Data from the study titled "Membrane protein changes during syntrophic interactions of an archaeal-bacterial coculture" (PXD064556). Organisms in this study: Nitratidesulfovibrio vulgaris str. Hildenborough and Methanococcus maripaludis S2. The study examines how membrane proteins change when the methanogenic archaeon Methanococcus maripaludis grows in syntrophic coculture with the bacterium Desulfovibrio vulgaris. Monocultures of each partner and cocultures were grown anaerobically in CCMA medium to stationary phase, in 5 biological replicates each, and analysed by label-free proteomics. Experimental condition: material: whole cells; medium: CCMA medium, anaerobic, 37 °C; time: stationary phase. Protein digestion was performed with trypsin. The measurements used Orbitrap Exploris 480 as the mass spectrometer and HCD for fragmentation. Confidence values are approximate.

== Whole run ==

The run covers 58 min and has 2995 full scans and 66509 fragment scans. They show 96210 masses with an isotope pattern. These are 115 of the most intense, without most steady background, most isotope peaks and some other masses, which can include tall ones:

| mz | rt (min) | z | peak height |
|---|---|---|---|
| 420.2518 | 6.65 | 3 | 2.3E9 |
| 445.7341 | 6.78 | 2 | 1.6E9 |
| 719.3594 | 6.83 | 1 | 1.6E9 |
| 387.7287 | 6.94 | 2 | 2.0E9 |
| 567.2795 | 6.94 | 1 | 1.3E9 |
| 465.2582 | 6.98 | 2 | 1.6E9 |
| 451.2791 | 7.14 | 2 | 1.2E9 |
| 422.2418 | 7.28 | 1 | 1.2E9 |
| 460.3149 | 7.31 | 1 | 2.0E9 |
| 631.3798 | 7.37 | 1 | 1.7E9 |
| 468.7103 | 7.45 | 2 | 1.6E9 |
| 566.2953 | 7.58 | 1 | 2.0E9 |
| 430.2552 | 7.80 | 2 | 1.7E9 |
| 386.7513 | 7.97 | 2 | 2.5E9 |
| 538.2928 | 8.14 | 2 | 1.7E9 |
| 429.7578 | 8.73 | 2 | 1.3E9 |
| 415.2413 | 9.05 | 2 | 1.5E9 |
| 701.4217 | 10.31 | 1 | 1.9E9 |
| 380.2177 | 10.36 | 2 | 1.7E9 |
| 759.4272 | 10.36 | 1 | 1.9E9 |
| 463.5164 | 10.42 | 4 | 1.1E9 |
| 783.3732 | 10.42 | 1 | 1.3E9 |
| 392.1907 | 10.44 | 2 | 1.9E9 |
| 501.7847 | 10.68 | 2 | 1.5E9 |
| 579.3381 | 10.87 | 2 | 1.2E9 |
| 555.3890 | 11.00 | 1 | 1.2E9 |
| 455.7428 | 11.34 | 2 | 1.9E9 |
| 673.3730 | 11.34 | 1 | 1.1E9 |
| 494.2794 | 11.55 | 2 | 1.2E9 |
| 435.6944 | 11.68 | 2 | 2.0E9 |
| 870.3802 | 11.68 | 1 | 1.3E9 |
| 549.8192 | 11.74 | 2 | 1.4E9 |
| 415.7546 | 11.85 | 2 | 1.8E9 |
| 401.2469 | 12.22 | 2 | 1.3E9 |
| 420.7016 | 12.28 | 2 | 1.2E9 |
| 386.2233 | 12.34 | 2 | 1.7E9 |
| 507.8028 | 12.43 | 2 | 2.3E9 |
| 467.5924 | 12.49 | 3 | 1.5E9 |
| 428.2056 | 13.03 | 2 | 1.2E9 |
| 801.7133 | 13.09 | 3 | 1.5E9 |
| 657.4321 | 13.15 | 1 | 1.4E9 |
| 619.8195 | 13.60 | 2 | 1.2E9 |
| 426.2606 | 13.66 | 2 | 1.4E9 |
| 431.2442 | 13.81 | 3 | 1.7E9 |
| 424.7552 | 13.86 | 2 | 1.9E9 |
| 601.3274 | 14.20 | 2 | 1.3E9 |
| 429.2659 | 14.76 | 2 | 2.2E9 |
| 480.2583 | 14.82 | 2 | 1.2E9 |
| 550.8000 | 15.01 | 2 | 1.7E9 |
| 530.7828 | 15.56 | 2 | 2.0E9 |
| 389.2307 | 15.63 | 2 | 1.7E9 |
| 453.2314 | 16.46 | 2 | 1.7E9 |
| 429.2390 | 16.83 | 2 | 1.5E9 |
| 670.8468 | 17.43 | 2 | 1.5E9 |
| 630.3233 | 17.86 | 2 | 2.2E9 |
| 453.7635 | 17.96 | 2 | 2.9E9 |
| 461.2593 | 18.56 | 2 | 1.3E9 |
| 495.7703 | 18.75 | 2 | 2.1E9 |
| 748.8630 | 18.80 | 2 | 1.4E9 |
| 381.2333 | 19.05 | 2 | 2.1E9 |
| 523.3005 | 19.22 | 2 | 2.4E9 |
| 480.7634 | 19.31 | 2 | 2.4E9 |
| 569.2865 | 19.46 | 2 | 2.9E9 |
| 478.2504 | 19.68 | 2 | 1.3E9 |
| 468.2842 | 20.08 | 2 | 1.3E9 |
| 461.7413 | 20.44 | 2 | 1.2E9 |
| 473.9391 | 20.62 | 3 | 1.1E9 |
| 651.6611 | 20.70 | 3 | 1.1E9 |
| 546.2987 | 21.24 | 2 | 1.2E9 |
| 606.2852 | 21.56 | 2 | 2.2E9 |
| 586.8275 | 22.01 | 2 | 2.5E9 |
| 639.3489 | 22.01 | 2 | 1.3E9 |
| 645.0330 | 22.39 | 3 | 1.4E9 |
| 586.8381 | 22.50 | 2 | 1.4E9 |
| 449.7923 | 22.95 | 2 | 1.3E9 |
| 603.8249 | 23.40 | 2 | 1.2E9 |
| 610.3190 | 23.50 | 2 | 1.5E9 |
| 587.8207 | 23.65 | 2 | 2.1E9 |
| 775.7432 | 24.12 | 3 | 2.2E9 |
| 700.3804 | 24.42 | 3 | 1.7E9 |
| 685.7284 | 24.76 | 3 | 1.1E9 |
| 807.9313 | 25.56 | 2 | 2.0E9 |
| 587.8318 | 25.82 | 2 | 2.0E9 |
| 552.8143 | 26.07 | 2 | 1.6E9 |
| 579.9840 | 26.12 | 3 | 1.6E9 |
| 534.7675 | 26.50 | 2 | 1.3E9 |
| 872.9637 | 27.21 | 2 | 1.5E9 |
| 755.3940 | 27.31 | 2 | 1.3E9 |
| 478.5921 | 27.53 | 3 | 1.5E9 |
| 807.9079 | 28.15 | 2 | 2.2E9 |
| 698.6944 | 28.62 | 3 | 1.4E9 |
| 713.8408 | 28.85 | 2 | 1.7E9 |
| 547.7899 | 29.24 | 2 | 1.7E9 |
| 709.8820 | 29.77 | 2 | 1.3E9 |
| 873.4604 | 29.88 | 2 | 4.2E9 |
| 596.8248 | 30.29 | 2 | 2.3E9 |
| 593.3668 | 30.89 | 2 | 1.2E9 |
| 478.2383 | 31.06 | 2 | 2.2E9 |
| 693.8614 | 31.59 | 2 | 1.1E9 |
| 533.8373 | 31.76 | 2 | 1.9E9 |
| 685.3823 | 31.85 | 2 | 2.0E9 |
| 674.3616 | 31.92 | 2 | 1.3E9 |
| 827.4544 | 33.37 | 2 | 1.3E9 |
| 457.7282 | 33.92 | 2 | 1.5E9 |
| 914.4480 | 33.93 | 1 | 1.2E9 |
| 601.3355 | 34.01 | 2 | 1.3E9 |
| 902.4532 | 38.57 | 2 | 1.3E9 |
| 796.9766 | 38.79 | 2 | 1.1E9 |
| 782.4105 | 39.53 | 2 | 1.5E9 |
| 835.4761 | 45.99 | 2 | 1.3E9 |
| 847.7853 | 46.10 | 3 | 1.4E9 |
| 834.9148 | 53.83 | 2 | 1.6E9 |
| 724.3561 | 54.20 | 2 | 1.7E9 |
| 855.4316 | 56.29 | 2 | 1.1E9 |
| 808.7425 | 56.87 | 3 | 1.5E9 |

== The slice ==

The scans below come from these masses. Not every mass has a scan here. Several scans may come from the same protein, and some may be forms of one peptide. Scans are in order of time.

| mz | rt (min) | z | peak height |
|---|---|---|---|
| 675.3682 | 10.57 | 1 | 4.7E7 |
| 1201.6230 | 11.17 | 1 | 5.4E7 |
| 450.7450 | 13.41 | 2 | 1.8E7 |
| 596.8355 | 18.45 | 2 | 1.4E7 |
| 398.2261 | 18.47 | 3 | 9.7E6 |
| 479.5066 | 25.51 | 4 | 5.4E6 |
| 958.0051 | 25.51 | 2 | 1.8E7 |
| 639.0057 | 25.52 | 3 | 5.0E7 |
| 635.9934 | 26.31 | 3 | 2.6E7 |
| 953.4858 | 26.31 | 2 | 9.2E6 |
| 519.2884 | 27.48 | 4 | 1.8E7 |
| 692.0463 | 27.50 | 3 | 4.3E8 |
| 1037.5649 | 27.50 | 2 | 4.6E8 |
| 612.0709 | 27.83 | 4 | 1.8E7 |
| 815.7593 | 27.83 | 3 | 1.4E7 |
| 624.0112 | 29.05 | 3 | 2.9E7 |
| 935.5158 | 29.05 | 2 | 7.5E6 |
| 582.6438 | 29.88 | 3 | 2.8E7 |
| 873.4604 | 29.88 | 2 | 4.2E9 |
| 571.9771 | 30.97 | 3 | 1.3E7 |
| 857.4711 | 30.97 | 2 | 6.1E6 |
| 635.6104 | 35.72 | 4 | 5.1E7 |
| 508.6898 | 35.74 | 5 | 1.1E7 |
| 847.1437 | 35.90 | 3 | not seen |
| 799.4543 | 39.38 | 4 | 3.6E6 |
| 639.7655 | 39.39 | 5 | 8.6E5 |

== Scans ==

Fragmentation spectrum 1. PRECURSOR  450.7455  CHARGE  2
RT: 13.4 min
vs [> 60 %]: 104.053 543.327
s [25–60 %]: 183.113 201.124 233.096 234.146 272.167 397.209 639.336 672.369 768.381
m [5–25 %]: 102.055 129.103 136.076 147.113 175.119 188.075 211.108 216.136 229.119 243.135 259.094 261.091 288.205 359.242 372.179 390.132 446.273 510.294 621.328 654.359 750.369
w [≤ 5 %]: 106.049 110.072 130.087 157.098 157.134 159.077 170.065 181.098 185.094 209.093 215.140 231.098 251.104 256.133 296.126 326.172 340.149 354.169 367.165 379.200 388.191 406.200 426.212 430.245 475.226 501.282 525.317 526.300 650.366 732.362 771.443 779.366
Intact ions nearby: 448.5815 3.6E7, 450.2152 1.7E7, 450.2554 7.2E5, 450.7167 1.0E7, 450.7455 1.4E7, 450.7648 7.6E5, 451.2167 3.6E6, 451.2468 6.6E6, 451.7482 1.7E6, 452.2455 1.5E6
Sequences that fit:
1. EVEPSALR - 0.99
Source protein: CDC48 cell division cycle protein family member (MMP0176, Q6M0U2, Methanococcus maripaludis)
Ion assignments: 175.12 [y1], 288.21 [y2], 359.24 [y3], 446.27 [y4], 543.33 [y5], 272.17 [y5 2+], 672.37 [y6], 771.44 [y7], 229.12 [b2], 525.32 [y5-H2O], 526.30 [y5-NH3], 654.36 [y6-H2O], 211.11 [b2-H2O], 340.15 [b3-H2O], 102.06 [a1], 201.12 [a2], 157.10 [int. PS-CO], 159.08 [int. SA], 185.09 [int. PS], 326.17 [int. VEP]
Probable co-eluting peptide: MEEIYSK [z=2] - 147.11 [y1], 234.15 [y2], 261.09 [b2], 390.13 [b3], 397.21 [y3], 510.29 [y4], 639.34 [y5], 768.38 [y6]

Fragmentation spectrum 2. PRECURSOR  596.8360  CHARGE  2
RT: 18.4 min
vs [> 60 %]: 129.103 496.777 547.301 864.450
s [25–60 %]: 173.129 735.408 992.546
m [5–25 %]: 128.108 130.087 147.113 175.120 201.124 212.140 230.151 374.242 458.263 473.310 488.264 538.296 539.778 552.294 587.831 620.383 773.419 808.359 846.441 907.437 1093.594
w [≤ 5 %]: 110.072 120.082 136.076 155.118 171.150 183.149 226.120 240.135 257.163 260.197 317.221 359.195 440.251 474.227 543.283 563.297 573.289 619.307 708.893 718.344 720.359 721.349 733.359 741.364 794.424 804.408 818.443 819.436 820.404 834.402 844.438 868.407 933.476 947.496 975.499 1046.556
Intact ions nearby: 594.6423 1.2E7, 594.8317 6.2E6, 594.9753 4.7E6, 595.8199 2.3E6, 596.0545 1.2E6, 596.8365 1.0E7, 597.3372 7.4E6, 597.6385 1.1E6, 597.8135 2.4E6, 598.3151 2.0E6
Sequences that fit:
1. VTKEDFVGGLK - 0.99
Source protein: CDC48 cell division cycle protein family member (MMP0176, Q6M0U2, Methanococcus maripaludis)
Ion assignments: 147.11 [y1], 260.20 [y2], 317.22 [y3], 374.24 [y4], 473.31 [y5], 620.38 [y6], 735.41 [y7], 864.45 [y8], 992.55 [y9], 496.78 [y9 2+], 1093.59 [y10], 547.30 [y10 2+], 201.12 [b2], 458.26 [b4], 573.29 [b5], 720.36 [b6], 819.44 [b7], 933.48 [b9], 1046.56 [b10], 129.10 [y1-H2O], 130.09 [y1-NH3], 846.44 [y8-H2O], 488.26 [y9-NH3 2+], 538.30 [y10-H2O 2+], 440.25 [b4-H2O], 173.13 [a2], 587.83 [precursor-H2O 2+], 212.14 [int. TK-H2O], 230.15 [int. TK], 359.20 [int. TKE], 120.08 [F immonium]

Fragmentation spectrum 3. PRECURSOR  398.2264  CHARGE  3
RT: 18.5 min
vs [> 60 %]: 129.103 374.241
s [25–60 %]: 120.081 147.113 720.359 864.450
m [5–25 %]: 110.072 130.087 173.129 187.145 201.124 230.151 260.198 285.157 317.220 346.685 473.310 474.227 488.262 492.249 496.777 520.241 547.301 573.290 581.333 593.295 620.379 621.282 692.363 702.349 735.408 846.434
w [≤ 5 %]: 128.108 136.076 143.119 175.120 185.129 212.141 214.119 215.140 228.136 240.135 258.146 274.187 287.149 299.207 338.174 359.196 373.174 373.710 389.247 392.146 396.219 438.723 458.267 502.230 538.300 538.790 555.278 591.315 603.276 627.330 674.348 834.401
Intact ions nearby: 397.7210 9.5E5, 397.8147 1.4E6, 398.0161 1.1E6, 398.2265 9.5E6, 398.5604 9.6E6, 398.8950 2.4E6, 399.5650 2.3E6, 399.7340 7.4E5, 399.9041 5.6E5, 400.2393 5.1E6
Same neutral mass as scan 2, at another charge and at about the same time. The peaks in common include that scan's y3, y4, y5, y6, y7, y8, y9 2+ and y10 2+.
Sequences that fit:
1. VTKEDFVGGLK - 0.99
Source protein: CDC48 cell division cycle protein family member (MMP0176, Q6M0U2, Methanococcus maripaludis)
Ion assignments: 147.11 [y1], 260.20 [y2], 317.22 [y3], 374.24 [y4], 473.31 [y5], 620.38 [y6], 735.41 [y7], 864.45 [y8], 496.78 [y9 2+], 547.30 [y10 2+], 201.12 [b2], 458.27 [b4], 573.29 [b5], 287.15 [b5 2+], 720.36 [b6], 129.10 [y1-H2O], 130.09 [y1-NH3], 299.21 [y3-H2O], 846.43 [y8-H2O], 488.26 [y9-NH3 2+], 538.30 [y10-H2O 2+], 538.79 [y10-NH3 2+], 555.28 [b5-H2O], 702.35 [b6-H2O], 173.13 [a2], 692.36 [a6], 212.14 [int. TK-H2O], 214.12 [int. VGG], 228.14 [int. GGL], 230.15 [int. TK], 240.14 [int. KE-H2O], 258.15 [int. KE], 359.20 [int. TKE], 373.17 [int. KED], 392.15 [int. EDF], 520.24 [int. KEDF], 120.08 [F immonium]

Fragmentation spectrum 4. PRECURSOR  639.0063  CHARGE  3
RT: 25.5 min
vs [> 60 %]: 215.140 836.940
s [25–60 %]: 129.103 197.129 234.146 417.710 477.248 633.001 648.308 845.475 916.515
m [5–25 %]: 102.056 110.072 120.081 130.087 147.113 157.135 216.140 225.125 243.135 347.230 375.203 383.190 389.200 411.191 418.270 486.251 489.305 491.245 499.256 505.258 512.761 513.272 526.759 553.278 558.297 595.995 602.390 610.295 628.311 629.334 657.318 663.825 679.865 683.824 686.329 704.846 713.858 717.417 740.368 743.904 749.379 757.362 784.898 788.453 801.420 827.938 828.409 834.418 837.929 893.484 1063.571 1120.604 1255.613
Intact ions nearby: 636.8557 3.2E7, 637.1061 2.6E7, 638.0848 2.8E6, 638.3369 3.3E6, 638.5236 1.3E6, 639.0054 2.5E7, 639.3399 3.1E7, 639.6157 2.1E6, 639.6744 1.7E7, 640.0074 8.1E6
Sequences that fit:
1. ELADKTHGFAGADLAALSK - 0.99
Source protein: CDC48 cell division cycle protein family member (MMP0176, Q6M0U2, Methanococcus maripaludis)
Ion assignments: 147.11 [y1], 234.15 [y2], 347.23 [y3], 418.27 [y4], 489.31 [y5], 602.39 [y6], 717.42 [y7], 788.45 [y8], 845.48 [y9], 916.52 [y10], 1063.57 [y11], 1120.60 [y12], 629.33 [y13 2+], 679.87 [y14 2+], 743.90 [y15 2+], 801.42 [y16 2+], 836.94 [y17 2+], 558.30 [y17 3+], 893.48 [y18 2+], 596.00 [y18 3+], 243.14 [b2], 657.32 [b13 2+], 713.86 [b14 2+], 749.38 [b15 2+], 784.90 [b16 2+], 129.10 [y1-H2O], 130.09 [y1-NH3], 827.94 [y17-H2O 2+], 225.13 [b2-H2O], 411.19 [b4-H2O], 389.20 [b7-H2O 2+], 834.42 [b8-H2O], 417.71 [b8-H2O 2+], 491.25 [b9-H2O 2+], 526.76 [b10-H2O 2+], 648.31 [b13-H2O 2+], 704.85 [b14-H2O 2+], 740.37 [b15-H2O 2+], 102.06 [a1], 215.14 [a2], 633.00 [precursor-H2O 3+], 110.07 [H immonium], 120.08 [F immonium]

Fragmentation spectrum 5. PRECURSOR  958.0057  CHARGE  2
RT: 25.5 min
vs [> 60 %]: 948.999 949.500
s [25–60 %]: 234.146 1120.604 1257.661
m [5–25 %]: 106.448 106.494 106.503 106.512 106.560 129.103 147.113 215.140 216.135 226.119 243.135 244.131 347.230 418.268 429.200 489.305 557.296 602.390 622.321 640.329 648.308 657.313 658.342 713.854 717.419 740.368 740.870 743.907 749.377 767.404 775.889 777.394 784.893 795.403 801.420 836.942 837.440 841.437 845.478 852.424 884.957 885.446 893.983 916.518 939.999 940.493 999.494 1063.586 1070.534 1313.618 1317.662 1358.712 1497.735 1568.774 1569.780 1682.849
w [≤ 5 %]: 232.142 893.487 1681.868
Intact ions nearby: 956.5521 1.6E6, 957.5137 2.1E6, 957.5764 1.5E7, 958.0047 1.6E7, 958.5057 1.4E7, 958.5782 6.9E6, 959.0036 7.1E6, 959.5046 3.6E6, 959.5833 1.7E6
Same neutral mass as scan 4, at another charge and at about the same time. Shared peaks include that scan's y9, y10, y11, y12, y15 2+, y16 2+, y17 2+ and y18 2+.
Sequences that fit:
1. ELADKTHGFAGADLAALSK - 0.99
Source protein: CDC48 cell division cycle protein family member (MMP0176, Q6M0U2, Methanococcus maripaludis)
Ion assignments: 147.11 [y1], 234.15 [y2], 347.23 [y3], 418.27 [y4], 489.31 [y5], 602.39 [y6], 717.42 [y7], 845.48 [y9], 916.52 [y10], 1063.59 [y11], 1120.60 [y12], 1257.66 [y13], 1358.71 [y14], 743.91 [y15 2+], 801.42 [y16 2+], 836.94 [y17 2+], 893.49 [y18 2+], 243.14 [b2], 429.20 [b4], 557.30 [b5], 658.34 [b6], 795.40 [b7], 852.42 [b8], 999.49 [b9], 1070.53 [b10], 1313.62 [b13], 657.31 [b13 2+], 713.85 [b14 2+], 1497.74 [b15], 749.38 [b15 2+], 1568.77 [b16], 784.89 [b16 2+], 1681.87 [b17], 841.44 [b17 2+], 884.96 [b18 2+], 129.10 [y1-H2O], 216.14 [y2-H2O], 640.33 [b6-H2O], 777.39 [b7-H2O], 648.31 [b13-H2O 2+], 740.37 [b15-H2O 2+], 775.89 [b16-H2O 2+], 215.14 [a2], 767.40 [a7], 949.00 [precursor-H2O 2+], 949.50 [precursor-NH3 2+], 244.13 [int. DK], 740.87 [b15-H2O 2+ iso1], 837.44 [y17 2+ iso1], 893.98 [y18 2+ iso1], 1569.78 [b16 iso1]

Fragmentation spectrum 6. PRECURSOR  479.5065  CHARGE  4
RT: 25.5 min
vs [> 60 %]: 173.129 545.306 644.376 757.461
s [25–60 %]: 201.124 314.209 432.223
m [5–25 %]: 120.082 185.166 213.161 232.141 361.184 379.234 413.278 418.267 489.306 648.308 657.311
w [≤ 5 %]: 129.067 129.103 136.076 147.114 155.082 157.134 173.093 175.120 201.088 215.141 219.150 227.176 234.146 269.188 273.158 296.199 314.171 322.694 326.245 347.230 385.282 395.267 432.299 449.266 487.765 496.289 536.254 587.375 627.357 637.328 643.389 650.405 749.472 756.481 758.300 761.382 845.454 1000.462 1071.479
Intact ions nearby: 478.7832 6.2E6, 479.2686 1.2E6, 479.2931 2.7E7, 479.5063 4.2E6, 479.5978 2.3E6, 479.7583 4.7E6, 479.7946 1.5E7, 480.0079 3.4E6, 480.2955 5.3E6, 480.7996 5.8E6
The same neutral mass as scan 5, at another charge and at about the same time. The peaks in common include that scan's b13 2+, y1, y2, y3, y4 and y5.
Sequences that fit:
1. ELADKTHGFAGADLAALSK - 0.90
Source protein: CDC48 cell division cycle protein family member (MMP0176, Q6M0U2, Methanococcus maripaludis)
Ion assignments: 147.11 [y1], 234.15 [y2], 347.23 [y3], 418.27 [y4], 489.31 [y5], 314.17 [b3], 657.31 [b13 2+], 129.10 [y1-H2O], 201.12 [y4-NH3 2+], 648.31 [b13-H2O 2+], 215.14 [a2], 120.08 [F immonium]
Probable co-eluting peptide: SIIVLAEGR [z=2] - 175.12 [y1], 232.14 [y2], 314.21 [b3], 361.18 [y3], 413.28 [b4], 432.22 [y4], 545.31 [y5], 644.38 [y6], 757.46 [y7]

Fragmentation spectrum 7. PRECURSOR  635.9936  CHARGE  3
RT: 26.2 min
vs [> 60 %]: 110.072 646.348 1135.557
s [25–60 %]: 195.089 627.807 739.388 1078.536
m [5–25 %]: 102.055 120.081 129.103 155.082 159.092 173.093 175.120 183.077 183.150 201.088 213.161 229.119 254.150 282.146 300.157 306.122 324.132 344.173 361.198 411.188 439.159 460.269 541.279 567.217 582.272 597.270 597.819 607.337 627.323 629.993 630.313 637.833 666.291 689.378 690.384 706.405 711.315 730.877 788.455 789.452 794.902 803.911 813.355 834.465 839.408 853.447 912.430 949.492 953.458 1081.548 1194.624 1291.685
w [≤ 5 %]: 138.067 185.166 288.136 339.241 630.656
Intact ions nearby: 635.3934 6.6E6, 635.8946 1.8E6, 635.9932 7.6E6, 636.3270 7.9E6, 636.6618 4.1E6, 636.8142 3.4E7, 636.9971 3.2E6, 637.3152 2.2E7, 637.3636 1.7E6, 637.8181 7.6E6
Sequences that fit:
1. EAVEWPIKNKEMFER - 0.99
Source protein: CDC48 cell division cycle protein family member (MMP0176, Q6M0U2, Methanococcus maripaludis)
Ion assignments: 175.12 [y1], 582.27 [y4], 711.32 [y5], 839.41 [y6], 953.46 [y7], 1081.55 [y8], 541.28 [y8 2+], 1194.62 [y9], 597.82 [y9 2+], 1291.69 [y10], 646.35 [y10 2+], 739.39 [y11 2+], 803.91 [y12 2+], 853.45 [y13 2+], 201.09 [b2], 300.16 [b3], 637.83 [y10-NH3 2+], 730.88 [y11-NH3 2+], 794.90 [y12-H2O 2+], 183.08 [b2-H2O], 282.15 [b3-H2O], 411.19 [b4-H2O], 597.27 [b5-H2O], 102.06 [a1], 173.09 [a2], 629.99 [precursor-H2O 3+], 630.31 [precursor-NH3 3+], 229.12 [int. VE], 339.24 [int. PIK], 120.08 [F immonium], 159.09 [W immonium]
Probable co-eluting peptide: HGEDQVFVWR [z=2] - 195.09 [b2], 324.13 [b3], 361.20 [y2], 439.16 [b4], 460.27 [y3], 567.22 [b5], 607.34 [y4], 666.29 [b6], 706.41 [y5], 813.36 [b7], 834.47 [y6], 912.43 [b8], 949.49 [y7], 1078.54 [y8], 1135.56 [y9]

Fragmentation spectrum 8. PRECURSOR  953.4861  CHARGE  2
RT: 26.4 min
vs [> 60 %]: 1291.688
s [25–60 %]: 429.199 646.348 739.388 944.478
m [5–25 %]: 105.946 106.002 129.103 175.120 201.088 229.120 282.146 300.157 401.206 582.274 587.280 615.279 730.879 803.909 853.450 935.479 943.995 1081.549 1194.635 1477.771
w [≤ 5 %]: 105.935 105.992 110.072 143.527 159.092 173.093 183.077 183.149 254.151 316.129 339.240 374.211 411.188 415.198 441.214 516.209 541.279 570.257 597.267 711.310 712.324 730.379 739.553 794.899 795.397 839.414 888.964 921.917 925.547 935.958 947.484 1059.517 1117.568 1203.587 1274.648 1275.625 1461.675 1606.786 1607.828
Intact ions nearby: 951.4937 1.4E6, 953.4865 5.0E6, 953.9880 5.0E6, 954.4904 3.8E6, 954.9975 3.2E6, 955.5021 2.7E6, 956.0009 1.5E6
Same neutral mass as scan 7, at another charge and at about the same time. The peaks in common include that scan's y8, y8 2+, y9, y10, y10 2+, y11 2+, y12 2+ and y13 2+.
Sequences that fit:
1. EAVEWPIKNKEMFER - 0.99
Source protein: CDC48 cell division cycle protein family member (MMP0176, Q6M0U2, Methanococcus maripaludis)
Ion assignments: 175.12 [y1], 582.27 [y4], 711.31 [y5], 839.41 [y6], 1081.55 [y8], 541.28 [y8 2+], 1194.64 [y9], 1291.69 [y10], 646.35 [y10 2+], 1477.77 [y11], 739.39 [y11 2+], 803.91 [y12 2+], 853.45 [y13 2+], 888.96 [y14 2+], 201.09 [b2], 300.16 [b3], 429.20 [b4], 615.28 [b5], 730.38 [y11-H2O 2+], 730.88 [y11-NH3 2+], 794.90 [y12-H2O 2+], 795.40 [y12-NH3 2+], 183.08 [b2-H2O], 282.15 [b3-H2O], 411.19 [b4-H2O], 597.27 [b5-H2O], 173.09 [a2], 401.21 [a4], 944.48 [precursor-H2O 2+], 229.12 [int. VE], 316.13 [int. EW], 339.24 [int. PIK], 415.20 [int. VEW], 159.09 [W immonium]

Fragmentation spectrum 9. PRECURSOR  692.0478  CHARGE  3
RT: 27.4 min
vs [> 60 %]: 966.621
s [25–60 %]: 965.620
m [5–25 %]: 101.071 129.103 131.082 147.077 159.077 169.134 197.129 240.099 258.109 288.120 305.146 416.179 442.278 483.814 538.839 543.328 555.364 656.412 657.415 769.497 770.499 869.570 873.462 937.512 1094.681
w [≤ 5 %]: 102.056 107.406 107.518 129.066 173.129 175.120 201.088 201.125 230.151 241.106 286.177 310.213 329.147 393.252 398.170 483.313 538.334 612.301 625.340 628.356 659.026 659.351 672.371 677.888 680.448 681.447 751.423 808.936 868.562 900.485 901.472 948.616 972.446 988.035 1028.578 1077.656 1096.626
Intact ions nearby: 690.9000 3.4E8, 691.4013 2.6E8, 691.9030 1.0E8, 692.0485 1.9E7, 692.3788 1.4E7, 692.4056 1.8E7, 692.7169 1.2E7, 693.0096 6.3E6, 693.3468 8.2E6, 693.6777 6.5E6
Compared with scan 2, the neutral mass is about 881.46 Da heavier. Shared peaks include scan 2's b2. Shifted by that mass, divided by the ion's charge: scan 2's y1 to 1028.58 (y9 here), y9 2+ to 937.51 (y17 2+ here), y10 2+ to 988.04 (y18 2+ here).
Sequences that fit:
1. VTKEDFVGGLKEVEPSALR - 0.90
Source protein: CDC48 cell division cycle protein family member (MMP0176, Q6M0U2, Methanococcus maripaludis)
Ion assignments: 175.12 [y1], 543.33 [y5], 672.37 [y6], 900.49 [y8], 1028.58 [y9], 628.36 [y12 2+], 677.89 [y13 2+], 751.42 [y14 2+], 808.94 [y15 2+], 873.46 [y16 2+], 937.51 [y17 2+], 625.34 [y17 3+], 988.04 [y18 2+], 659.03 [y18 3+], 201.13 [b2], 173.13 [a2], 102.06 [E immonium]
Probable co-eluting peptide: SAEQPVLTIRPVA [z=2] - 159.08 [b2], 286.18 [y3], 288.12 [b3], 416.18 [b4], 442.28 [y4], 555.36 [y5], 612.30 [b6], 656.41 [y6], 769.50 [y7], 868.56 [y8], 965.62 [y9]

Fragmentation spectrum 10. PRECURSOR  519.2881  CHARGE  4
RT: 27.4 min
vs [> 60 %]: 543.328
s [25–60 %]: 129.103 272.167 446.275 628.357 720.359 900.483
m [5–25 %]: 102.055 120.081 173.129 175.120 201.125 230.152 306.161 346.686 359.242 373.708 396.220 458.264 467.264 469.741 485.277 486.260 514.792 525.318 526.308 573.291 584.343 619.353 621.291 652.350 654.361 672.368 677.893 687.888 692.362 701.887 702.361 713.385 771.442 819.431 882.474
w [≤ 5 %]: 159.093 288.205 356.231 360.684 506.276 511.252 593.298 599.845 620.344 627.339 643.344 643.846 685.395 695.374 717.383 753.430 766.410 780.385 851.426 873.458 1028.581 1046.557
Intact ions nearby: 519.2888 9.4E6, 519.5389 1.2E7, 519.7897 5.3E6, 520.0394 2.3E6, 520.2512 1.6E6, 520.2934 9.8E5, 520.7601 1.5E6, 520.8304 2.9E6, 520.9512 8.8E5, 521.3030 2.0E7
The same neutral mass as scan 9, at another charge and at about the same time. Shared peaks include scan 9's y1, y5, y6, y8, y9, y12 2+, y13 2+ and y16 2+.
Sequences that fit:
1. VTKEDFVGGLKEVEPSALR - 0.99
Source protein: CDC48 cell division cycle protein family member (MMP0176, Q6M0U2, Methanococcus maripaludis)
Ion assignments: 175.12 [y1], 288.21 [y2], 359.24 [y3], 446.28 [y4], 543.33 [y5], 272.17 [y5 2+], 672.37 [y6], 771.44 [y7], 900.48 [y8], 1028.58 [y9], 514.79 [y9 2+], 599.85 [y11 2+], 628.36 [y12 2+], 677.89 [y13 2+], 873.46 [y16 2+], 201.13 [b2], 458.26 [b4], 573.29 [b5], 720.36 [b6], 360.68 [b6 2+], 819.43 [b7], 1046.56 [b10], 652.35 [b12 2+], 701.89 [b13 2+], 766.41 [b14 2+], 525.32 [y5-H2O], 654.36 [y6-H2O], 753.43 [y7-H2O], 882.47 [y8-H2O], 506.28 [y9-NH3 2+], 619.35 [y12-H2O 2+], 643.34 [b12-H2O 2+], 173.13 [a2], 692.36 [a6], 230.15 [int. TK], 356.23 [int. GGLK], 486.26 [int. KEVE], 102.06 [E immonium], 120.08 [F immonium], 643.85 [b12-H2O 2+ iso1]

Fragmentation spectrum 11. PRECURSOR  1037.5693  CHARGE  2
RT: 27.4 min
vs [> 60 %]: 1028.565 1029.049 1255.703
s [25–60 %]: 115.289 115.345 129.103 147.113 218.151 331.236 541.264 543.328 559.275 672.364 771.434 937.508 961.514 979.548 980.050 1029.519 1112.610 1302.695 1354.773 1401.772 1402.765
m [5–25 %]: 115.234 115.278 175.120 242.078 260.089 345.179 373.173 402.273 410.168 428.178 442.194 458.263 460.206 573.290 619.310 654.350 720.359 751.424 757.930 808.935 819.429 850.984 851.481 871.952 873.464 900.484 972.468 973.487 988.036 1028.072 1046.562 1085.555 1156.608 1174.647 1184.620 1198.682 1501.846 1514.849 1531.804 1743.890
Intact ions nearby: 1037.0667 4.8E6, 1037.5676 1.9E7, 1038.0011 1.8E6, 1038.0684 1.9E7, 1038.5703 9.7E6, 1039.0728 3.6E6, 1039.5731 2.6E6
The same neutral mass as scan 10, at another charge and at about the same time. Shared peaks include that scan's b7, b10, y1, y5, y6, y7, y8 and y16 2+.
Sequences that fit:
1. VTKEDFVGGLKEVEPSALR - 0.99
Source protein: CDC48 cell division cycle protein family member (MMP0176, Q6M0U2, Methanococcus maripaludis)
Ion assignments: 175.12 [y1], 543.33 [y5], 672.36 [y6], 771.43 [y7], 900.48 [y8], 1198.68 [y11], 1255.70 [y12], 1354.77 [y13], 1501.85 [y14], 751.42 [y14 2+], 808.94 [y15 2+], 873.46 [y16 2+], 937.51 [y17 2+], 988.04 [y18 2+], 458.26 [b4], 573.29 [b5], 720.36 [b6], 819.43 [b7], 1046.56 [b10], 1174.65 [b11], 1402.77 [b13], 1531.80 [b14], 1029.52 [b10-NH3], 1029.05 [precursor-NH3 2+]
Probable co-eluting peptide: DSGISVIVGQRPGGANYALAK [z=2] - 147.11 [y1], 218.15 [y2], 260.09 [b3], 331.24 [y3], 373.17 [b4], 402.27 [y4], 460.21 [b5], 559.28 [b6], 961.51 [y10], 1112.61 [b11], 1302.70 [y13], 1401.77 [y14], 1514.85 [y15]

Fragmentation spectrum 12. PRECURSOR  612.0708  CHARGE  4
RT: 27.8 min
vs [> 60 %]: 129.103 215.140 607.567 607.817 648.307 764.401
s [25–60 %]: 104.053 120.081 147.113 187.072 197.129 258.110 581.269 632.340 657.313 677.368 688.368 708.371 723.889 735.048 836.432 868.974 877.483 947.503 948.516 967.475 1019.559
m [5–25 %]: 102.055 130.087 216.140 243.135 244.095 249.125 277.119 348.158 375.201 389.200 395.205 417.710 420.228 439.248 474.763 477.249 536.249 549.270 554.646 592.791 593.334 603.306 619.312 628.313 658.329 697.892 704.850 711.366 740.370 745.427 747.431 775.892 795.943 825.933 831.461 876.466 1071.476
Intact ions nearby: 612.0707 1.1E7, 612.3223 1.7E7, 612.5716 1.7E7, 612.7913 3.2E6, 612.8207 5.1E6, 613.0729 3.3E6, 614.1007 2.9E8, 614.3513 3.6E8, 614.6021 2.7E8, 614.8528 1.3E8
Relative to scan 4, this peptide measures about 530.26 Da heavier. The peaks in common include scan 4's b2, b13 2+ and y1. Moved by the same mass, divided by the ion's charge: scan 4's y2 to 764.40 (y7 here), y3 to 877.48 (y8 here), y4 to 948.52 (y9 here), y5 to 1019.56 (y10 here), y17 3+ to 735.05 (y22 3+ here).
Sequences that fit:
1. ELADKTHGFAGADLAALSKEAAMK - 0.99
Source protein: CDC48 cell division cycle protein family member (MMP0176, Q6M0U2, Methanococcus maripaludis)
Ion assignments: 147.11 [y1], 420.23 [y4], 549.27 [y5], 677.37 [y6], 764.40 [y7], 877.48 [y8], 439.25 [y8 2+], 948.52 [y9], 474.76 [y9 2+], 1019.56 [y10], 688.37 [y14 2+], 723.89 [y15 2+], 825.93 [y17 2+], 711.37 [y21 3+], 735.05 [y22 3+], 243.14 [b2], 657.31 [b13 2+], 129.10 [y1-H2O], 130.09 [y1-NH3], 389.20 [b7-H2O 2+], 417.71 [b8-H2O 2+], 648.31 [b13-H2O 2+], 704.85 [b14-H2O 2+], 740.37 [b15-H2O 2+], 775.89 [b16-H2O 2+], 102.06 [a1], 215.14 [a2], 607.57 [precursor-H2O 4+], 607.82 [precursor-NH3 4+], 187.07 [int. AD], 244.10 [int. GAD], 104.05 [M immonium], 120.08 [F immonium]
Probable co-eluting peptide: FEAMISEGLAR [z=2] - 277.12 [b2], 348.16 [b3], 632.34 [y6], 745.43 [y7], 876.47 [y8], 947.50 [y9]

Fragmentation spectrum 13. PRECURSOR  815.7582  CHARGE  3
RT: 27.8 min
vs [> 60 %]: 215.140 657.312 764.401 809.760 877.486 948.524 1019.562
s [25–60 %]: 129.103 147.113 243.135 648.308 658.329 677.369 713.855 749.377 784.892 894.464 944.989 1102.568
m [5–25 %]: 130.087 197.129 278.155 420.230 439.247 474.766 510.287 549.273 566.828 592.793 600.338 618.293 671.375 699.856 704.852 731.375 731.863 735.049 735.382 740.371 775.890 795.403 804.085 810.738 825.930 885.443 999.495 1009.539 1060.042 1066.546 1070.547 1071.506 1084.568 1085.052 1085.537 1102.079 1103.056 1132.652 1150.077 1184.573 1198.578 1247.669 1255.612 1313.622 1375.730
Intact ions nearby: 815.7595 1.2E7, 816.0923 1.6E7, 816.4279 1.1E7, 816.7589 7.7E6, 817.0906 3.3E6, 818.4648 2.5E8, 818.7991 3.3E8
Same neutral mass as scan 12, in a different charge state and at about the same time. Shared peaks include that scan's y7, y8, y8 2+, y9, y9 2+, y10, y17 2+ and y22 3+.
Sequences that fit:
1. ELADKTHGFAGADLAALSKEAAMK - 0.99
Source protein: CDC48 cell division cycle protein family member (MMP0176, Q6M0U2, Methanococcus maripaludis)
Ion assignments: 147.11 [y1], 278.16 [y2], 420.23 [y4], 549.27 [y5], 677.37 [y6], 764.40 [y7], 877.49 [y8], 439.25 [y8 2+], 948.52 [y9], 474.77 [y9 2+], 1019.56 [y10], 510.29 [y10 2+], 1132.65 [y11], 566.83 [y11 2+], 1247.67 [y12], 1375.73 [y14], 825.93 [y17 2+], 894.46 [y18 2+], 944.99 [y19 2+], 1066.55 [y21 2+], 735.05 [y22 3+], 243.14 [b2], 795.40 [b7], 999.50 [b9], 1313.62 [b13], 657.31 [b13 2+], 713.86 [b14 2+], 749.38 [b15 2+], 784.89 [b16 2+], 1084.57 [b22 2+], 1150.08 [b23 2+], 129.10 [y1-H2O], 130.09 [y1-NH3], 648.31 [b13-H2O 2+], 704.85 [b14-H2O 2+], 740.37 [b15-H2O 2+], 775.89 [b16-H2O 2+], 215.14 [a2], 809.76 [precursor-H2O 3+], 735.38 [y22 3+ iso1]

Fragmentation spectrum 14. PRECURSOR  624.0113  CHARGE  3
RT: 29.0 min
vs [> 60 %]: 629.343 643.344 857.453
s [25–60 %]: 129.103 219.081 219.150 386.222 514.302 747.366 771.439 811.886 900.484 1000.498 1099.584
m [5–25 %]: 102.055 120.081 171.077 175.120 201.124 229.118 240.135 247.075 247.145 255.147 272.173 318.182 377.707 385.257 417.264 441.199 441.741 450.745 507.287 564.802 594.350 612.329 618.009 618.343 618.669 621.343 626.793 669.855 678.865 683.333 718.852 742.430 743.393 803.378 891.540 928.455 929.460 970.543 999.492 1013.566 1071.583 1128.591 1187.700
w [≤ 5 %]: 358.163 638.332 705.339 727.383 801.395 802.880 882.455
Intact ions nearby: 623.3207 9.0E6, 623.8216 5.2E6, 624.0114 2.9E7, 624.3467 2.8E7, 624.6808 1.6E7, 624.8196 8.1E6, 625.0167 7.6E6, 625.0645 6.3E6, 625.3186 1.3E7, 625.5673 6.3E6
Sequences that fit:
1. RFLPDIDLEKEEIPR - 0.99
Source protein: CDC48 cell division cycle protein family member (MMP0176, Q6M0U2, Methanococcus maripaludis)
Ion assignments: 175.12 [y1], 272.17 [y2], 385.26 [y3], 514.30 [y4], 643.34 [y5], 771.44 [y6], 386.22 [y6 2+], 900.48 [y7], 450.75 [y7 2+], 1013.57 [y8], 507.29 [y8 2+], 1128.59 [y9], 564.80 [y9 2+], 621.34 [y10 2+], 727.38 [y12 2+], 417.26 [b3], 629.34 [b5], 742.43 [b6], 857.45 [b7], 970.54 [b8], 1099.58 [b9], 678.87 [b11 2+], 743.39 [b12 2+], 255.15 [y2-NH3], 377.71 [y6-NH3 2+], 441.74 [y7-H2O 2+], 669.86 [b11-H2O 2+], 1071.58 [a9], 618.01 [precursor-H2O 3+], 201.12 [int. DI-CO], 229.12 [int. DI], 358.16 [int. DLE], 441.20 [int. PDID], 102.06 [E immonium], 120.08 [F immonium], 618.34 [precursor-H2O 3+ iso1]

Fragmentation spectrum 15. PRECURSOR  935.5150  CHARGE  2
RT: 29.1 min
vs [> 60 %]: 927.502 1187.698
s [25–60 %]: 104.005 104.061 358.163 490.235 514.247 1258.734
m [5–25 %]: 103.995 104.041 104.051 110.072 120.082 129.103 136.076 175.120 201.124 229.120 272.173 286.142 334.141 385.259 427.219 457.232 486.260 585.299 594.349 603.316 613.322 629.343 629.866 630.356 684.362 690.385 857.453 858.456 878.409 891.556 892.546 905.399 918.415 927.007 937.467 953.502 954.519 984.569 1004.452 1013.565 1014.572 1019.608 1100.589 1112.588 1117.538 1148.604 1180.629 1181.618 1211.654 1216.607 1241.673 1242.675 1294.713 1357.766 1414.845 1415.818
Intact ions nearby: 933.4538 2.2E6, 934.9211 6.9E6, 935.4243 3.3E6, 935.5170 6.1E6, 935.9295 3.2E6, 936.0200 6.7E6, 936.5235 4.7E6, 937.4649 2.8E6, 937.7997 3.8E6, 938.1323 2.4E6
The same neutral mass as scan 14, in a different charge state and at about the same time. Shared peaks include that scan's b5, b7, y1, y2, y3 and y8.
Sequences that fit:
1. RFLPDIDLEKEEIPR - 0.90
Source protein: CDC48 cell division cycle protein family member (MMP0176, Q6M0U2, Methanococcus maripaludis)
Ion assignments: 175.12 [y1], 272.17 [y2], 385.26 [y3], 1013.57 [y8], 1241.67 [y10], 629.34 [b5], 857.45 [b7], 120.08 [F immonium], 858.46 [b7 iso1]

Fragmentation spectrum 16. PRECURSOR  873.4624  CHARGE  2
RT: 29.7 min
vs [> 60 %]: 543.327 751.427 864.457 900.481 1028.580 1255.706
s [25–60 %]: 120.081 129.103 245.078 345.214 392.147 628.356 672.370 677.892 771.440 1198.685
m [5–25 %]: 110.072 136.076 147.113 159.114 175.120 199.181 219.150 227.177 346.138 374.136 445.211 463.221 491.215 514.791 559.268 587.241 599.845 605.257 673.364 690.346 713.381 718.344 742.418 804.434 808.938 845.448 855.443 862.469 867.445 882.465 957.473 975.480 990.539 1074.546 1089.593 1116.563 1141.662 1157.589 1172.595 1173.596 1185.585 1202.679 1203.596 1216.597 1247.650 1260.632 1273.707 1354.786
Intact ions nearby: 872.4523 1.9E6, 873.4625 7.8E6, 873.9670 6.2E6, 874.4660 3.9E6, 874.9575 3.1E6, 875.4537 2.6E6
Relative to scan 9, this peptide measures about 328.21 Da lighter. The peaks in common include that scan's y5, y6, y8, y9, y12 2+, y13 2+, y14 2+ and y15 2+.
Sequences that fit:
1. EDFVGGLKEVEPSALR - 0.99
Source protein: CDC48 cell division cycle protein family member (MMP0176, Q6M0U2, Methanococcus maripaludis)
Ion assignments: 175.12 [y1], 543.33 [y5], 672.37 [y6], 771.44 [y7], 900.48 [y8], 1028.58 [y9], 514.79 [y9 2+], 1141.66 [y10], 1198.69 [y11], 599.85 [y11 2+], 1255.71 [y12], 628.36 [y12 2+], 1354.79 [y13], 677.89 [y13 2+], 751.43 [y14 2+], 808.94 [y15 2+], 245.08 [b2], 392.15 [b3], 491.22 [b4], 605.26 [b6], 718.34 [b7], 975.48 [b9], 1074.55 [b10], 1203.60 [b11], 882.47 [y8-H2O], 742.42 [y14-H2O 2+], 374.14 [b3-H2O], 957.47 [b9-H2O], 1185.59 [b11-H2O], 463.22 [a4], 690.35 [a7], 864.46 [precursor-H2O 2+], 120.08 [F immonium]
Probable co-eluting peptide: SAEGQALVQEAGFIPTK [z=2] - 147.11 [y1], 345.21 [y3], 862.47 [y8], 1089.59 [y10], 1202.68 [y11]

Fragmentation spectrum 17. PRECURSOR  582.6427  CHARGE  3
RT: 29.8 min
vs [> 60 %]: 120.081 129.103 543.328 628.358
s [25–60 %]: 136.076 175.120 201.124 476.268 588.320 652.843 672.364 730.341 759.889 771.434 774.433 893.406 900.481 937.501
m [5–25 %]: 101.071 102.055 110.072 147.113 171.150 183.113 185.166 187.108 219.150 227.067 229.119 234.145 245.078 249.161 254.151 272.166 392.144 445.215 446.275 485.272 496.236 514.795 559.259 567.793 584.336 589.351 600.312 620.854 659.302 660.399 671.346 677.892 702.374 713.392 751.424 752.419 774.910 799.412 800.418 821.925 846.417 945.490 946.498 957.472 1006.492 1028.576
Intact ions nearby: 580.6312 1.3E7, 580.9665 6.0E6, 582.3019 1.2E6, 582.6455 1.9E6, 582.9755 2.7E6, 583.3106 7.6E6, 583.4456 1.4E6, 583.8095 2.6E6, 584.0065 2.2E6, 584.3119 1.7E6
The same neutral mass as scan 16, in a different charge state and at about the same time. The peaks in common include scan 16's y6, y7, y8, y9, y9 2+, y12 2+, y13 2+ and y14 2+.
Sequences that fit:
1. EDFVGGLKEVEPSALR - 0.99
Source protein: CDC48 cell division cycle protein family member (MMP0176, Q6M0U2, Methanococcus maripaludis)
Ion assignments: 175.12 [y1], 446.28 [y4], 543.33 [y5], 272.17 [y5 2+], 672.36 [y6], 771.43 [y7], 900.48 [y8], 1028.58 [y9], 514.80 [y9 2+], 628.36 [y12 2+], 677.89 [y13 2+], 751.42 [y14 2+], 245.08 [b2], 392.14 [b3], 800.42 [y15-NH3 2+], 227.07 [b2-H2O], 957.47 [b9-H2O], 102.06 [a1], 120.08 [F immonium]
Probable co-eluting peptide: EVYNAIGMLR [z=2] - 229.12 [b2], 476.27 [y4], 589.35 [y5], 774.43 [y7], 937.50 [y8]

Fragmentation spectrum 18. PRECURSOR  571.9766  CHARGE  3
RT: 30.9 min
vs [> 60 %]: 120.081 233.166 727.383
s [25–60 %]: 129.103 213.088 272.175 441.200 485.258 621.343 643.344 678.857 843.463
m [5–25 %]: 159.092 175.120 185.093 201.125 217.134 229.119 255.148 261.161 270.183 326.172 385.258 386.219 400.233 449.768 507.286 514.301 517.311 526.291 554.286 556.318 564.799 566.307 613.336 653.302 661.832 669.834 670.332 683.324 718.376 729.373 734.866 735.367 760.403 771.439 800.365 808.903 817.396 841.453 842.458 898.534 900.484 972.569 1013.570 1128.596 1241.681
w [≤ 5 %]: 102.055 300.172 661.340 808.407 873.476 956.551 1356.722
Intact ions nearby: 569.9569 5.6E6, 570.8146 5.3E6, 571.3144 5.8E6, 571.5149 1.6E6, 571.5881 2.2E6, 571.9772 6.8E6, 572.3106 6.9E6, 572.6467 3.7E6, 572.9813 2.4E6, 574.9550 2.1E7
Compared with scan 14, the neutral mass is about 156.10 Da lighter. Recurring here: scan 14's y6, y7, y8, y8 2+, y9, y9 2+, y10 2+ and y12 2+. Moved by the same mass: that scan's b3 to 261.16 (b2 here).
Sequences that fit:
1. FLPDIDLEKEEIPR - 0.99
Source protein: CDC48 cell division cycle protein family member (MMP0176, Q6M0U2, Methanococcus maripaludis)
Ion assignments: 175.12 [y1], 272.18 [y2], 385.26 [y3], 514.30 [y4], 643.34 [y5], 771.44 [y6], 900.48 [y7], 1013.57 [y8], 507.29 [y8 2+], 1128.60 [y9], 564.80 [y9 2+], 1241.68 [y10], 621.34 [y10 2+], 678.86 [y11 2+], 727.38 [y12 2+], 485.26 [y12 3+], 261.16 [b2], 255.15 [y2-NH3], 718.38 [y12-H2O 2+], 233.17 [a2], 185.09 [int. PD-CO], 201.13 [int. DI-CO], 213.09 [int. PD], 229.12 [int. DI], 326.17 [int. LPD], 441.20 [int. PDID], 554.29 [int. PDIDL], 683.32 [int. PDIDLE], 102.06 [E immonium], 120.08 [F immonium]

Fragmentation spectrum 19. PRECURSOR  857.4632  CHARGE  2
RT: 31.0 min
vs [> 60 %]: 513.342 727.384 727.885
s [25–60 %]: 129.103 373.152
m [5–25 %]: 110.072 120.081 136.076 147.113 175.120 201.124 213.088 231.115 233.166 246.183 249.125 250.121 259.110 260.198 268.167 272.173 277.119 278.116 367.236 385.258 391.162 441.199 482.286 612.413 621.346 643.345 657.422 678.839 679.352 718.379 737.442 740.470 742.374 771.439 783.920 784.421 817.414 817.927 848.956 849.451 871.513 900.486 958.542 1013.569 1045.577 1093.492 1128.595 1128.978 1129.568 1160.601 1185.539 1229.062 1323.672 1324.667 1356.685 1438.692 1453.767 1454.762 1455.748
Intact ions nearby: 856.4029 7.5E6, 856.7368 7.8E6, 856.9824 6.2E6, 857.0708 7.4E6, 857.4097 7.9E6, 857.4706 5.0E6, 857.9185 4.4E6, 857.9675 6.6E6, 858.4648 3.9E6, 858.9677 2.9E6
The same neutral mass as scan 18, in a different charge state and at about the same time. The peaks in common include scan 18's y3, y5, y6, y7, y8, y9, y10 2+ and y12 2+.
Sequences that fit:
1. FLPDIDLEKEEIPR - 0.99
Source protein: CDC48 cell division cycle protein family member (MMP0176, Q6M0U2, Methanococcus maripaludis)
Ion assignments: 175.12 [y1], 272.17 [y2], 385.26 [y3], 643.35 [y5], 771.44 [y6], 900.49 [y7], 1013.57 [y8], 1128.60 [y9], 621.35 [y10 2+], 1453.77 [y12], 727.38 [y12 2+], 783.92 [y13 2+], 718.38 [y12-H2O 2+], 233.17 [a2], 848.96 [precursor-NH3 2+], 441.20 [int. PDID], 120.08 [F immonium], 727.89 [y12 2+ iso1], 784.42 [y13 2+ iso1], 849.45 [precursor-NH3 2+ iso1], 1454.76 [y12 iso1]
Probable co-eluting peptide: EFNYDSSMQVPGIVK [z=2] - 147.11 [y1], 246.18 [y2], 277.12 [b2], 391.16 [b3], 513.34 [y5], 612.41 [y6], 740.47 [y7], 871.51 [y8], 958.54 [y9], 1045.58 [y10], 1160.60 [y11], 1323.67 [y12]

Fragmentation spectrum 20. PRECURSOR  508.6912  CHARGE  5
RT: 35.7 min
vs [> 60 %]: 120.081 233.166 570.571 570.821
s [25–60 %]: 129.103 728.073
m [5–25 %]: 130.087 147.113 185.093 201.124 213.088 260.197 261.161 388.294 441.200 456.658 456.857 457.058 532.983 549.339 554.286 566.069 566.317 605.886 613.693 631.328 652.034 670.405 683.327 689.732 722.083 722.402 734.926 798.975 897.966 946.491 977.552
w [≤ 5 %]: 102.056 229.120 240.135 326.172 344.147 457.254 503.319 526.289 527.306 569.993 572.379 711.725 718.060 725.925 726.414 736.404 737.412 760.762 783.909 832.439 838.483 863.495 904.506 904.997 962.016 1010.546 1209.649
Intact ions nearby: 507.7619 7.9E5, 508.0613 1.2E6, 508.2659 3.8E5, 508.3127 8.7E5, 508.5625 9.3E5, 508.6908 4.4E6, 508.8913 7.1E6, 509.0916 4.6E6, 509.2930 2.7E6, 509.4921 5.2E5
Sequences that fit:
1. FLPDIDLEKEEIPREVLDKIK - 0.99
Source protein: CDC48 cell division cycle protein family member (MMP0176, Q6M0U2, Methanococcus maripaludis)
Ion assignments: 147.11 [y1], 260.20 [y2], 388.29 [y3], 503.32 [y4], 549.34 [y9 2+], 605.89 [y10 2+], 670.41 [y11 2+], 734.93 [y12 2+], 798.98 [y13 2+], 532.98 [y13 3+], 863.50 [y14 2+], 613.69 [y15 3+], 977.55 [y16 2+], 652.03 [y16 3+], 689.73 [y17 3+], 728.07 [y18 3+], 456.66 [y19 5+], 261.16 [b2], 129.10 [y1-H2O], 130.09 [y1-NH3], 725.93 [y12-H2O 2+], 726.41 [y12-NH3 2+], 1010.55 [b17-NH3 2+], 233.17 [a2], 185.09 [int. PD-CO], 201.12 [int. DI-CO], 213.09 [int. PD], 229.12 [int. DI], 326.17 [int. LPD], 344.15 [int. DID], 441.20 [int. PDID], 554.29 [int. PDIDL], 683.33 [int. PDIDLE], 102.06 [E immonium], 120.08 [F immonium], 456.86 [y19 5+ iso1], 457.06 [y19 5+ iso2]

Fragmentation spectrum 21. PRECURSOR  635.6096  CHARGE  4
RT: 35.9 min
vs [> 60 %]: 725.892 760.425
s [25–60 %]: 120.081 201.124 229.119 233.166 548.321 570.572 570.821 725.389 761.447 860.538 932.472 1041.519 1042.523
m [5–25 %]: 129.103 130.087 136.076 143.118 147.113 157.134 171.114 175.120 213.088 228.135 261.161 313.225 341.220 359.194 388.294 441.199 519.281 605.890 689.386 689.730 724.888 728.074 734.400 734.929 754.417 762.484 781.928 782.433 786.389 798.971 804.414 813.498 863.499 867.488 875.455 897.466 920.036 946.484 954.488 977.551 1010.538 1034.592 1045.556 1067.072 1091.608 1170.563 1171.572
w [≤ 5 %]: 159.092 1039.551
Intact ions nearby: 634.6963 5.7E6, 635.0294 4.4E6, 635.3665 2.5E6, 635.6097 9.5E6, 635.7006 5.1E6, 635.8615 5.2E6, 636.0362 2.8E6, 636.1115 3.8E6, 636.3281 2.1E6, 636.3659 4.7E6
Same neutral mass as scan 20, at another charge and at about the same time. Shared peaks include scan 20's y1, y3, y12 2+, y13 2+, y14 2+, y16 2+, y17 3+ and y18 3+.
Sequences that fit:
1. FLPDIDLEKEEIPREVLDKIK - 0.99
Source protein: CDC48 cell division cycle protein family member (MMP0176, Q6M0U2, Methanococcus maripaludis)
Ion assignments: 147.11 [y1], 388.29 [y3], 734.93 [y12 2+], 798.97 [y13 2+], 863.50 [y14 2+], 920.04 [y15 2+], 977.55 [y16 2+], 689.73 [y17 3+], 1091.61 [y18 2+], 728.07 [y18 3+], 760.43 [y19 3+], 570.57 [y19 4+], 261.16 [b2], 129.10 [y1-H2O], 130.09 [y1-NH3], 1010.54 [b17-NH3 2+], 233.17 [a2], 441.20 [int. PDID], 120.08 [F immonium], 570.82 [y19 4+ iso1]

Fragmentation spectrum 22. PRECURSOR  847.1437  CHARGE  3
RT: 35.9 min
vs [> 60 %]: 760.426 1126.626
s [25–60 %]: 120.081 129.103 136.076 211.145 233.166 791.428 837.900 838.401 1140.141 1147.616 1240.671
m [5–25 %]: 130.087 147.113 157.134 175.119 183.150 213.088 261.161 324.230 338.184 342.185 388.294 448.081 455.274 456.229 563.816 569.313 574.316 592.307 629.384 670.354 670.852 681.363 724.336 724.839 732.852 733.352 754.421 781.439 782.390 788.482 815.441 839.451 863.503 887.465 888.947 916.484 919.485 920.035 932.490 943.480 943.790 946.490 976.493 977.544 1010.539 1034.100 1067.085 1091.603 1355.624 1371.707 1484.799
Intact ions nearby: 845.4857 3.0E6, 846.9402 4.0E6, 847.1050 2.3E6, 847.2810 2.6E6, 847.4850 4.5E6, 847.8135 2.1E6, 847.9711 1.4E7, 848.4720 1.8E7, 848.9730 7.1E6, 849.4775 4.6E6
Same neutral mass as scan 21, at another charge and at about the same time. Shared peaks include scan 21's b2, y1, y3, y14 2+, y15 2+, y16 2+, y18 2+ and y19 3+.
Sequences that fit:
1. FLPDIDLEKEEIPREVLDKIK - 0.90
Source protein: CDC48 cell division cycle protein family member (MMP0176, Q6M0U2, Methanococcus maripaludis)
Ion assignments: 147.11 [y1], 388.29 [y3], 863.50 [y14 2+], 920.04 [y15 2+], 977.54 [y16 2+], 1034.10 [y17 2+], 1091.60 [y18 2+], 1140.14 [y19 2+], 760.43 [y19 3+], 261.16 [b2], 943.48 [b8], 129.10 [y1-H2O], 130.09 [y1-NH3], 592.31 [b10-NH3 2+], 839.45 [b14-H2O 2+], 1010.54 [b17-NH3 2+], 233.17 [a2], 120.08 [F immonium]

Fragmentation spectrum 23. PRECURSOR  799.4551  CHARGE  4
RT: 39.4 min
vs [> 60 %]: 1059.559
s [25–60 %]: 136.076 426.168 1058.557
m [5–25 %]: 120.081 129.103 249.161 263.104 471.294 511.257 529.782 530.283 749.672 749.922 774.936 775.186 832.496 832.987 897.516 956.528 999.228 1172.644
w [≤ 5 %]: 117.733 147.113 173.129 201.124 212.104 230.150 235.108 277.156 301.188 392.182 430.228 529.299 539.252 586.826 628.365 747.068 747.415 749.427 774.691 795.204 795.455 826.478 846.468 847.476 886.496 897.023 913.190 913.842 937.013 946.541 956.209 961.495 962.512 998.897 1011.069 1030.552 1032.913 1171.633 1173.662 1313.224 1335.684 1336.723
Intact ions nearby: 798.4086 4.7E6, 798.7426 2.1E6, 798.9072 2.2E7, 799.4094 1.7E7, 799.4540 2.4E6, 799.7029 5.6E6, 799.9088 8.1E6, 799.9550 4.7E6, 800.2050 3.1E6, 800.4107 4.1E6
Sequences that fit:
1. VTKEDFVGGLKEVEPSALREVLVEVPNIK - 0.90
Source protein: CDC48 cell division cycle protein family member (MMP0176, Q6M0U2, Methanococcus maripaludis)
Ion assignments: 147.11 [y1], 471.29 [y4], 832.50 [y15 2+], 897.02 [y16 2+], 946.54 [y17 2+], 1011.07 [y18 2+], 913.19 [y25 3+], 956.21 [y26 3+], 998.90 [y27 3+], 749.43 [y27 4+], 201.12 [b2], 1313.22 [b24 2+], 129.10 [y1-H2O], 173.13 [a2], 795.20 [precursor-NH3 4+], 120.08 [F immonium], 749.67 [y27 4+ iso1], 749.92 [y27 4+ iso2], 795.46 [precursor-NH3 4+ iso1], 999.23 [y27 3+ iso1]

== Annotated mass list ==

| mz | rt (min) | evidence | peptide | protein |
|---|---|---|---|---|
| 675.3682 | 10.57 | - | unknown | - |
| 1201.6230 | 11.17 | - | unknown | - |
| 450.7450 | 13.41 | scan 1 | EVEPSALR | CDC48 cell division cycle protein family member (Q6M0U2) |
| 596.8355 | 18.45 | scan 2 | VTKEDFVGGLK | CDC48 cell division cycle protein family member (Q6M0U2) |
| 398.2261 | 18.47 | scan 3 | VTKEDFVGGLK | CDC48 cell division cycle protein family member (Q6M0U2) |
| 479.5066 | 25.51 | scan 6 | ELADKTHGFAGADLAALSK | CDC48 cell division cycle protein family member (Q6M0U2) |
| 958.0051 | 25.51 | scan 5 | ELADKTHGFAGADLAALSK | CDC48 cell division cycle protein family member (Q6M0U2) |
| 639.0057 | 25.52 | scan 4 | ELADKTHGFAGADLAALSK | CDC48 cell division cycle protein family member (Q6M0U2) |
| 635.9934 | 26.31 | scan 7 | EAVEWPIKNKEMFER | CDC48 cell division cycle protein family member (Q6M0U2) |
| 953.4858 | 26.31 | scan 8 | EAVEWPIKNKEMFER | CDC48 cell division cycle protein family member (Q6M0U2) |
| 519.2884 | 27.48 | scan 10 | VTKEDFVGGLKEVEPSALR | CDC48 cell division cycle protein family member (Q6M0U2) |
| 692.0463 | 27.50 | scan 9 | VTKEDFVGGLKEVEPSALR | CDC48 cell division cycle protein family member (Q6M0U2) |
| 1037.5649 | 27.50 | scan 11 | VTKEDFVGGLKEVEPSALR | CDC48 cell division cycle protein family member (Q6M0U2) |
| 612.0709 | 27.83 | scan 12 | ELADKTHGFAGADLAALSKEAAMK | CDC48 cell division cycle protein family member (Q6M0U2) |
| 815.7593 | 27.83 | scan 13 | ELADKTHGFAGADLAALSKEAAMK | CDC48 cell division cycle protein family member (Q6M0U2) |
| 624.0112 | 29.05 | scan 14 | RFLPDIDLEKEEIPR | CDC48 cell division cycle protein family member (Q6M0U2) |
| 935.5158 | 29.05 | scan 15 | RFLPDIDLEKEEIPR | CDC48 cell division cycle protein family member (Q6M0U2) |
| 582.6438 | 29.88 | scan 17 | EDFVGGLKEVEPSALR | CDC48 cell division cycle protein family member (Q6M0U2) |
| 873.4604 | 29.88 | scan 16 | EDFVGGLKEVEPSALR | CDC48 cell division cycle protein family member (Q6M0U2) |
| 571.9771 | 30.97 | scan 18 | FLPDIDLEKEEIPR | CDC48 cell division cycle protein family member (Q6M0U2) |
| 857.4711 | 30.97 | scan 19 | FLPDIDLEKEEIPR | CDC48 cell division cycle protein family member (Q6M0U2) |
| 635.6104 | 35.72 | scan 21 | FLPDIDLEKEEIPREVLDKIK | CDC48 cell division cycle protein family member (Q6M0U2) |
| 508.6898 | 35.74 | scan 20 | FLPDIDLEKEEIPREVLDKIK | CDC48 cell division cycle protein family member (Q6M0U2) |
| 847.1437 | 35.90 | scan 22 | FLPDIDLEKEEIPREVLDKIK | CDC48 cell division cycle protein family member (Q6M0U2) |
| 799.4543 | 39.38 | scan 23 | VTKEDFVGGLKEVEPSALREVLVEVPNIK | CDC48 cell division cycle protein family member (Q6M0U2) |
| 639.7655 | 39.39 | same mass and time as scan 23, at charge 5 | VTKEDFVGGLKEVEPSALREVLVEVPNIK | CDC48 cell division cycle protein family member (Q6M0U2) |

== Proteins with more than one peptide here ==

- Scans 1, 2, 3, 4, 5, 6, 7, 8, 9, 10, 11, 12, 13, 14, 15, 16, 17, 18, 19, 20, 21, 22 and 23: 11 peptides of CDC48 cell division cycle protein family member (MMP0176, Q6M0U2, Methanococcus maripaludis). These scans cover residues 428-451, 455-505 and 521-535 of its 788 residues.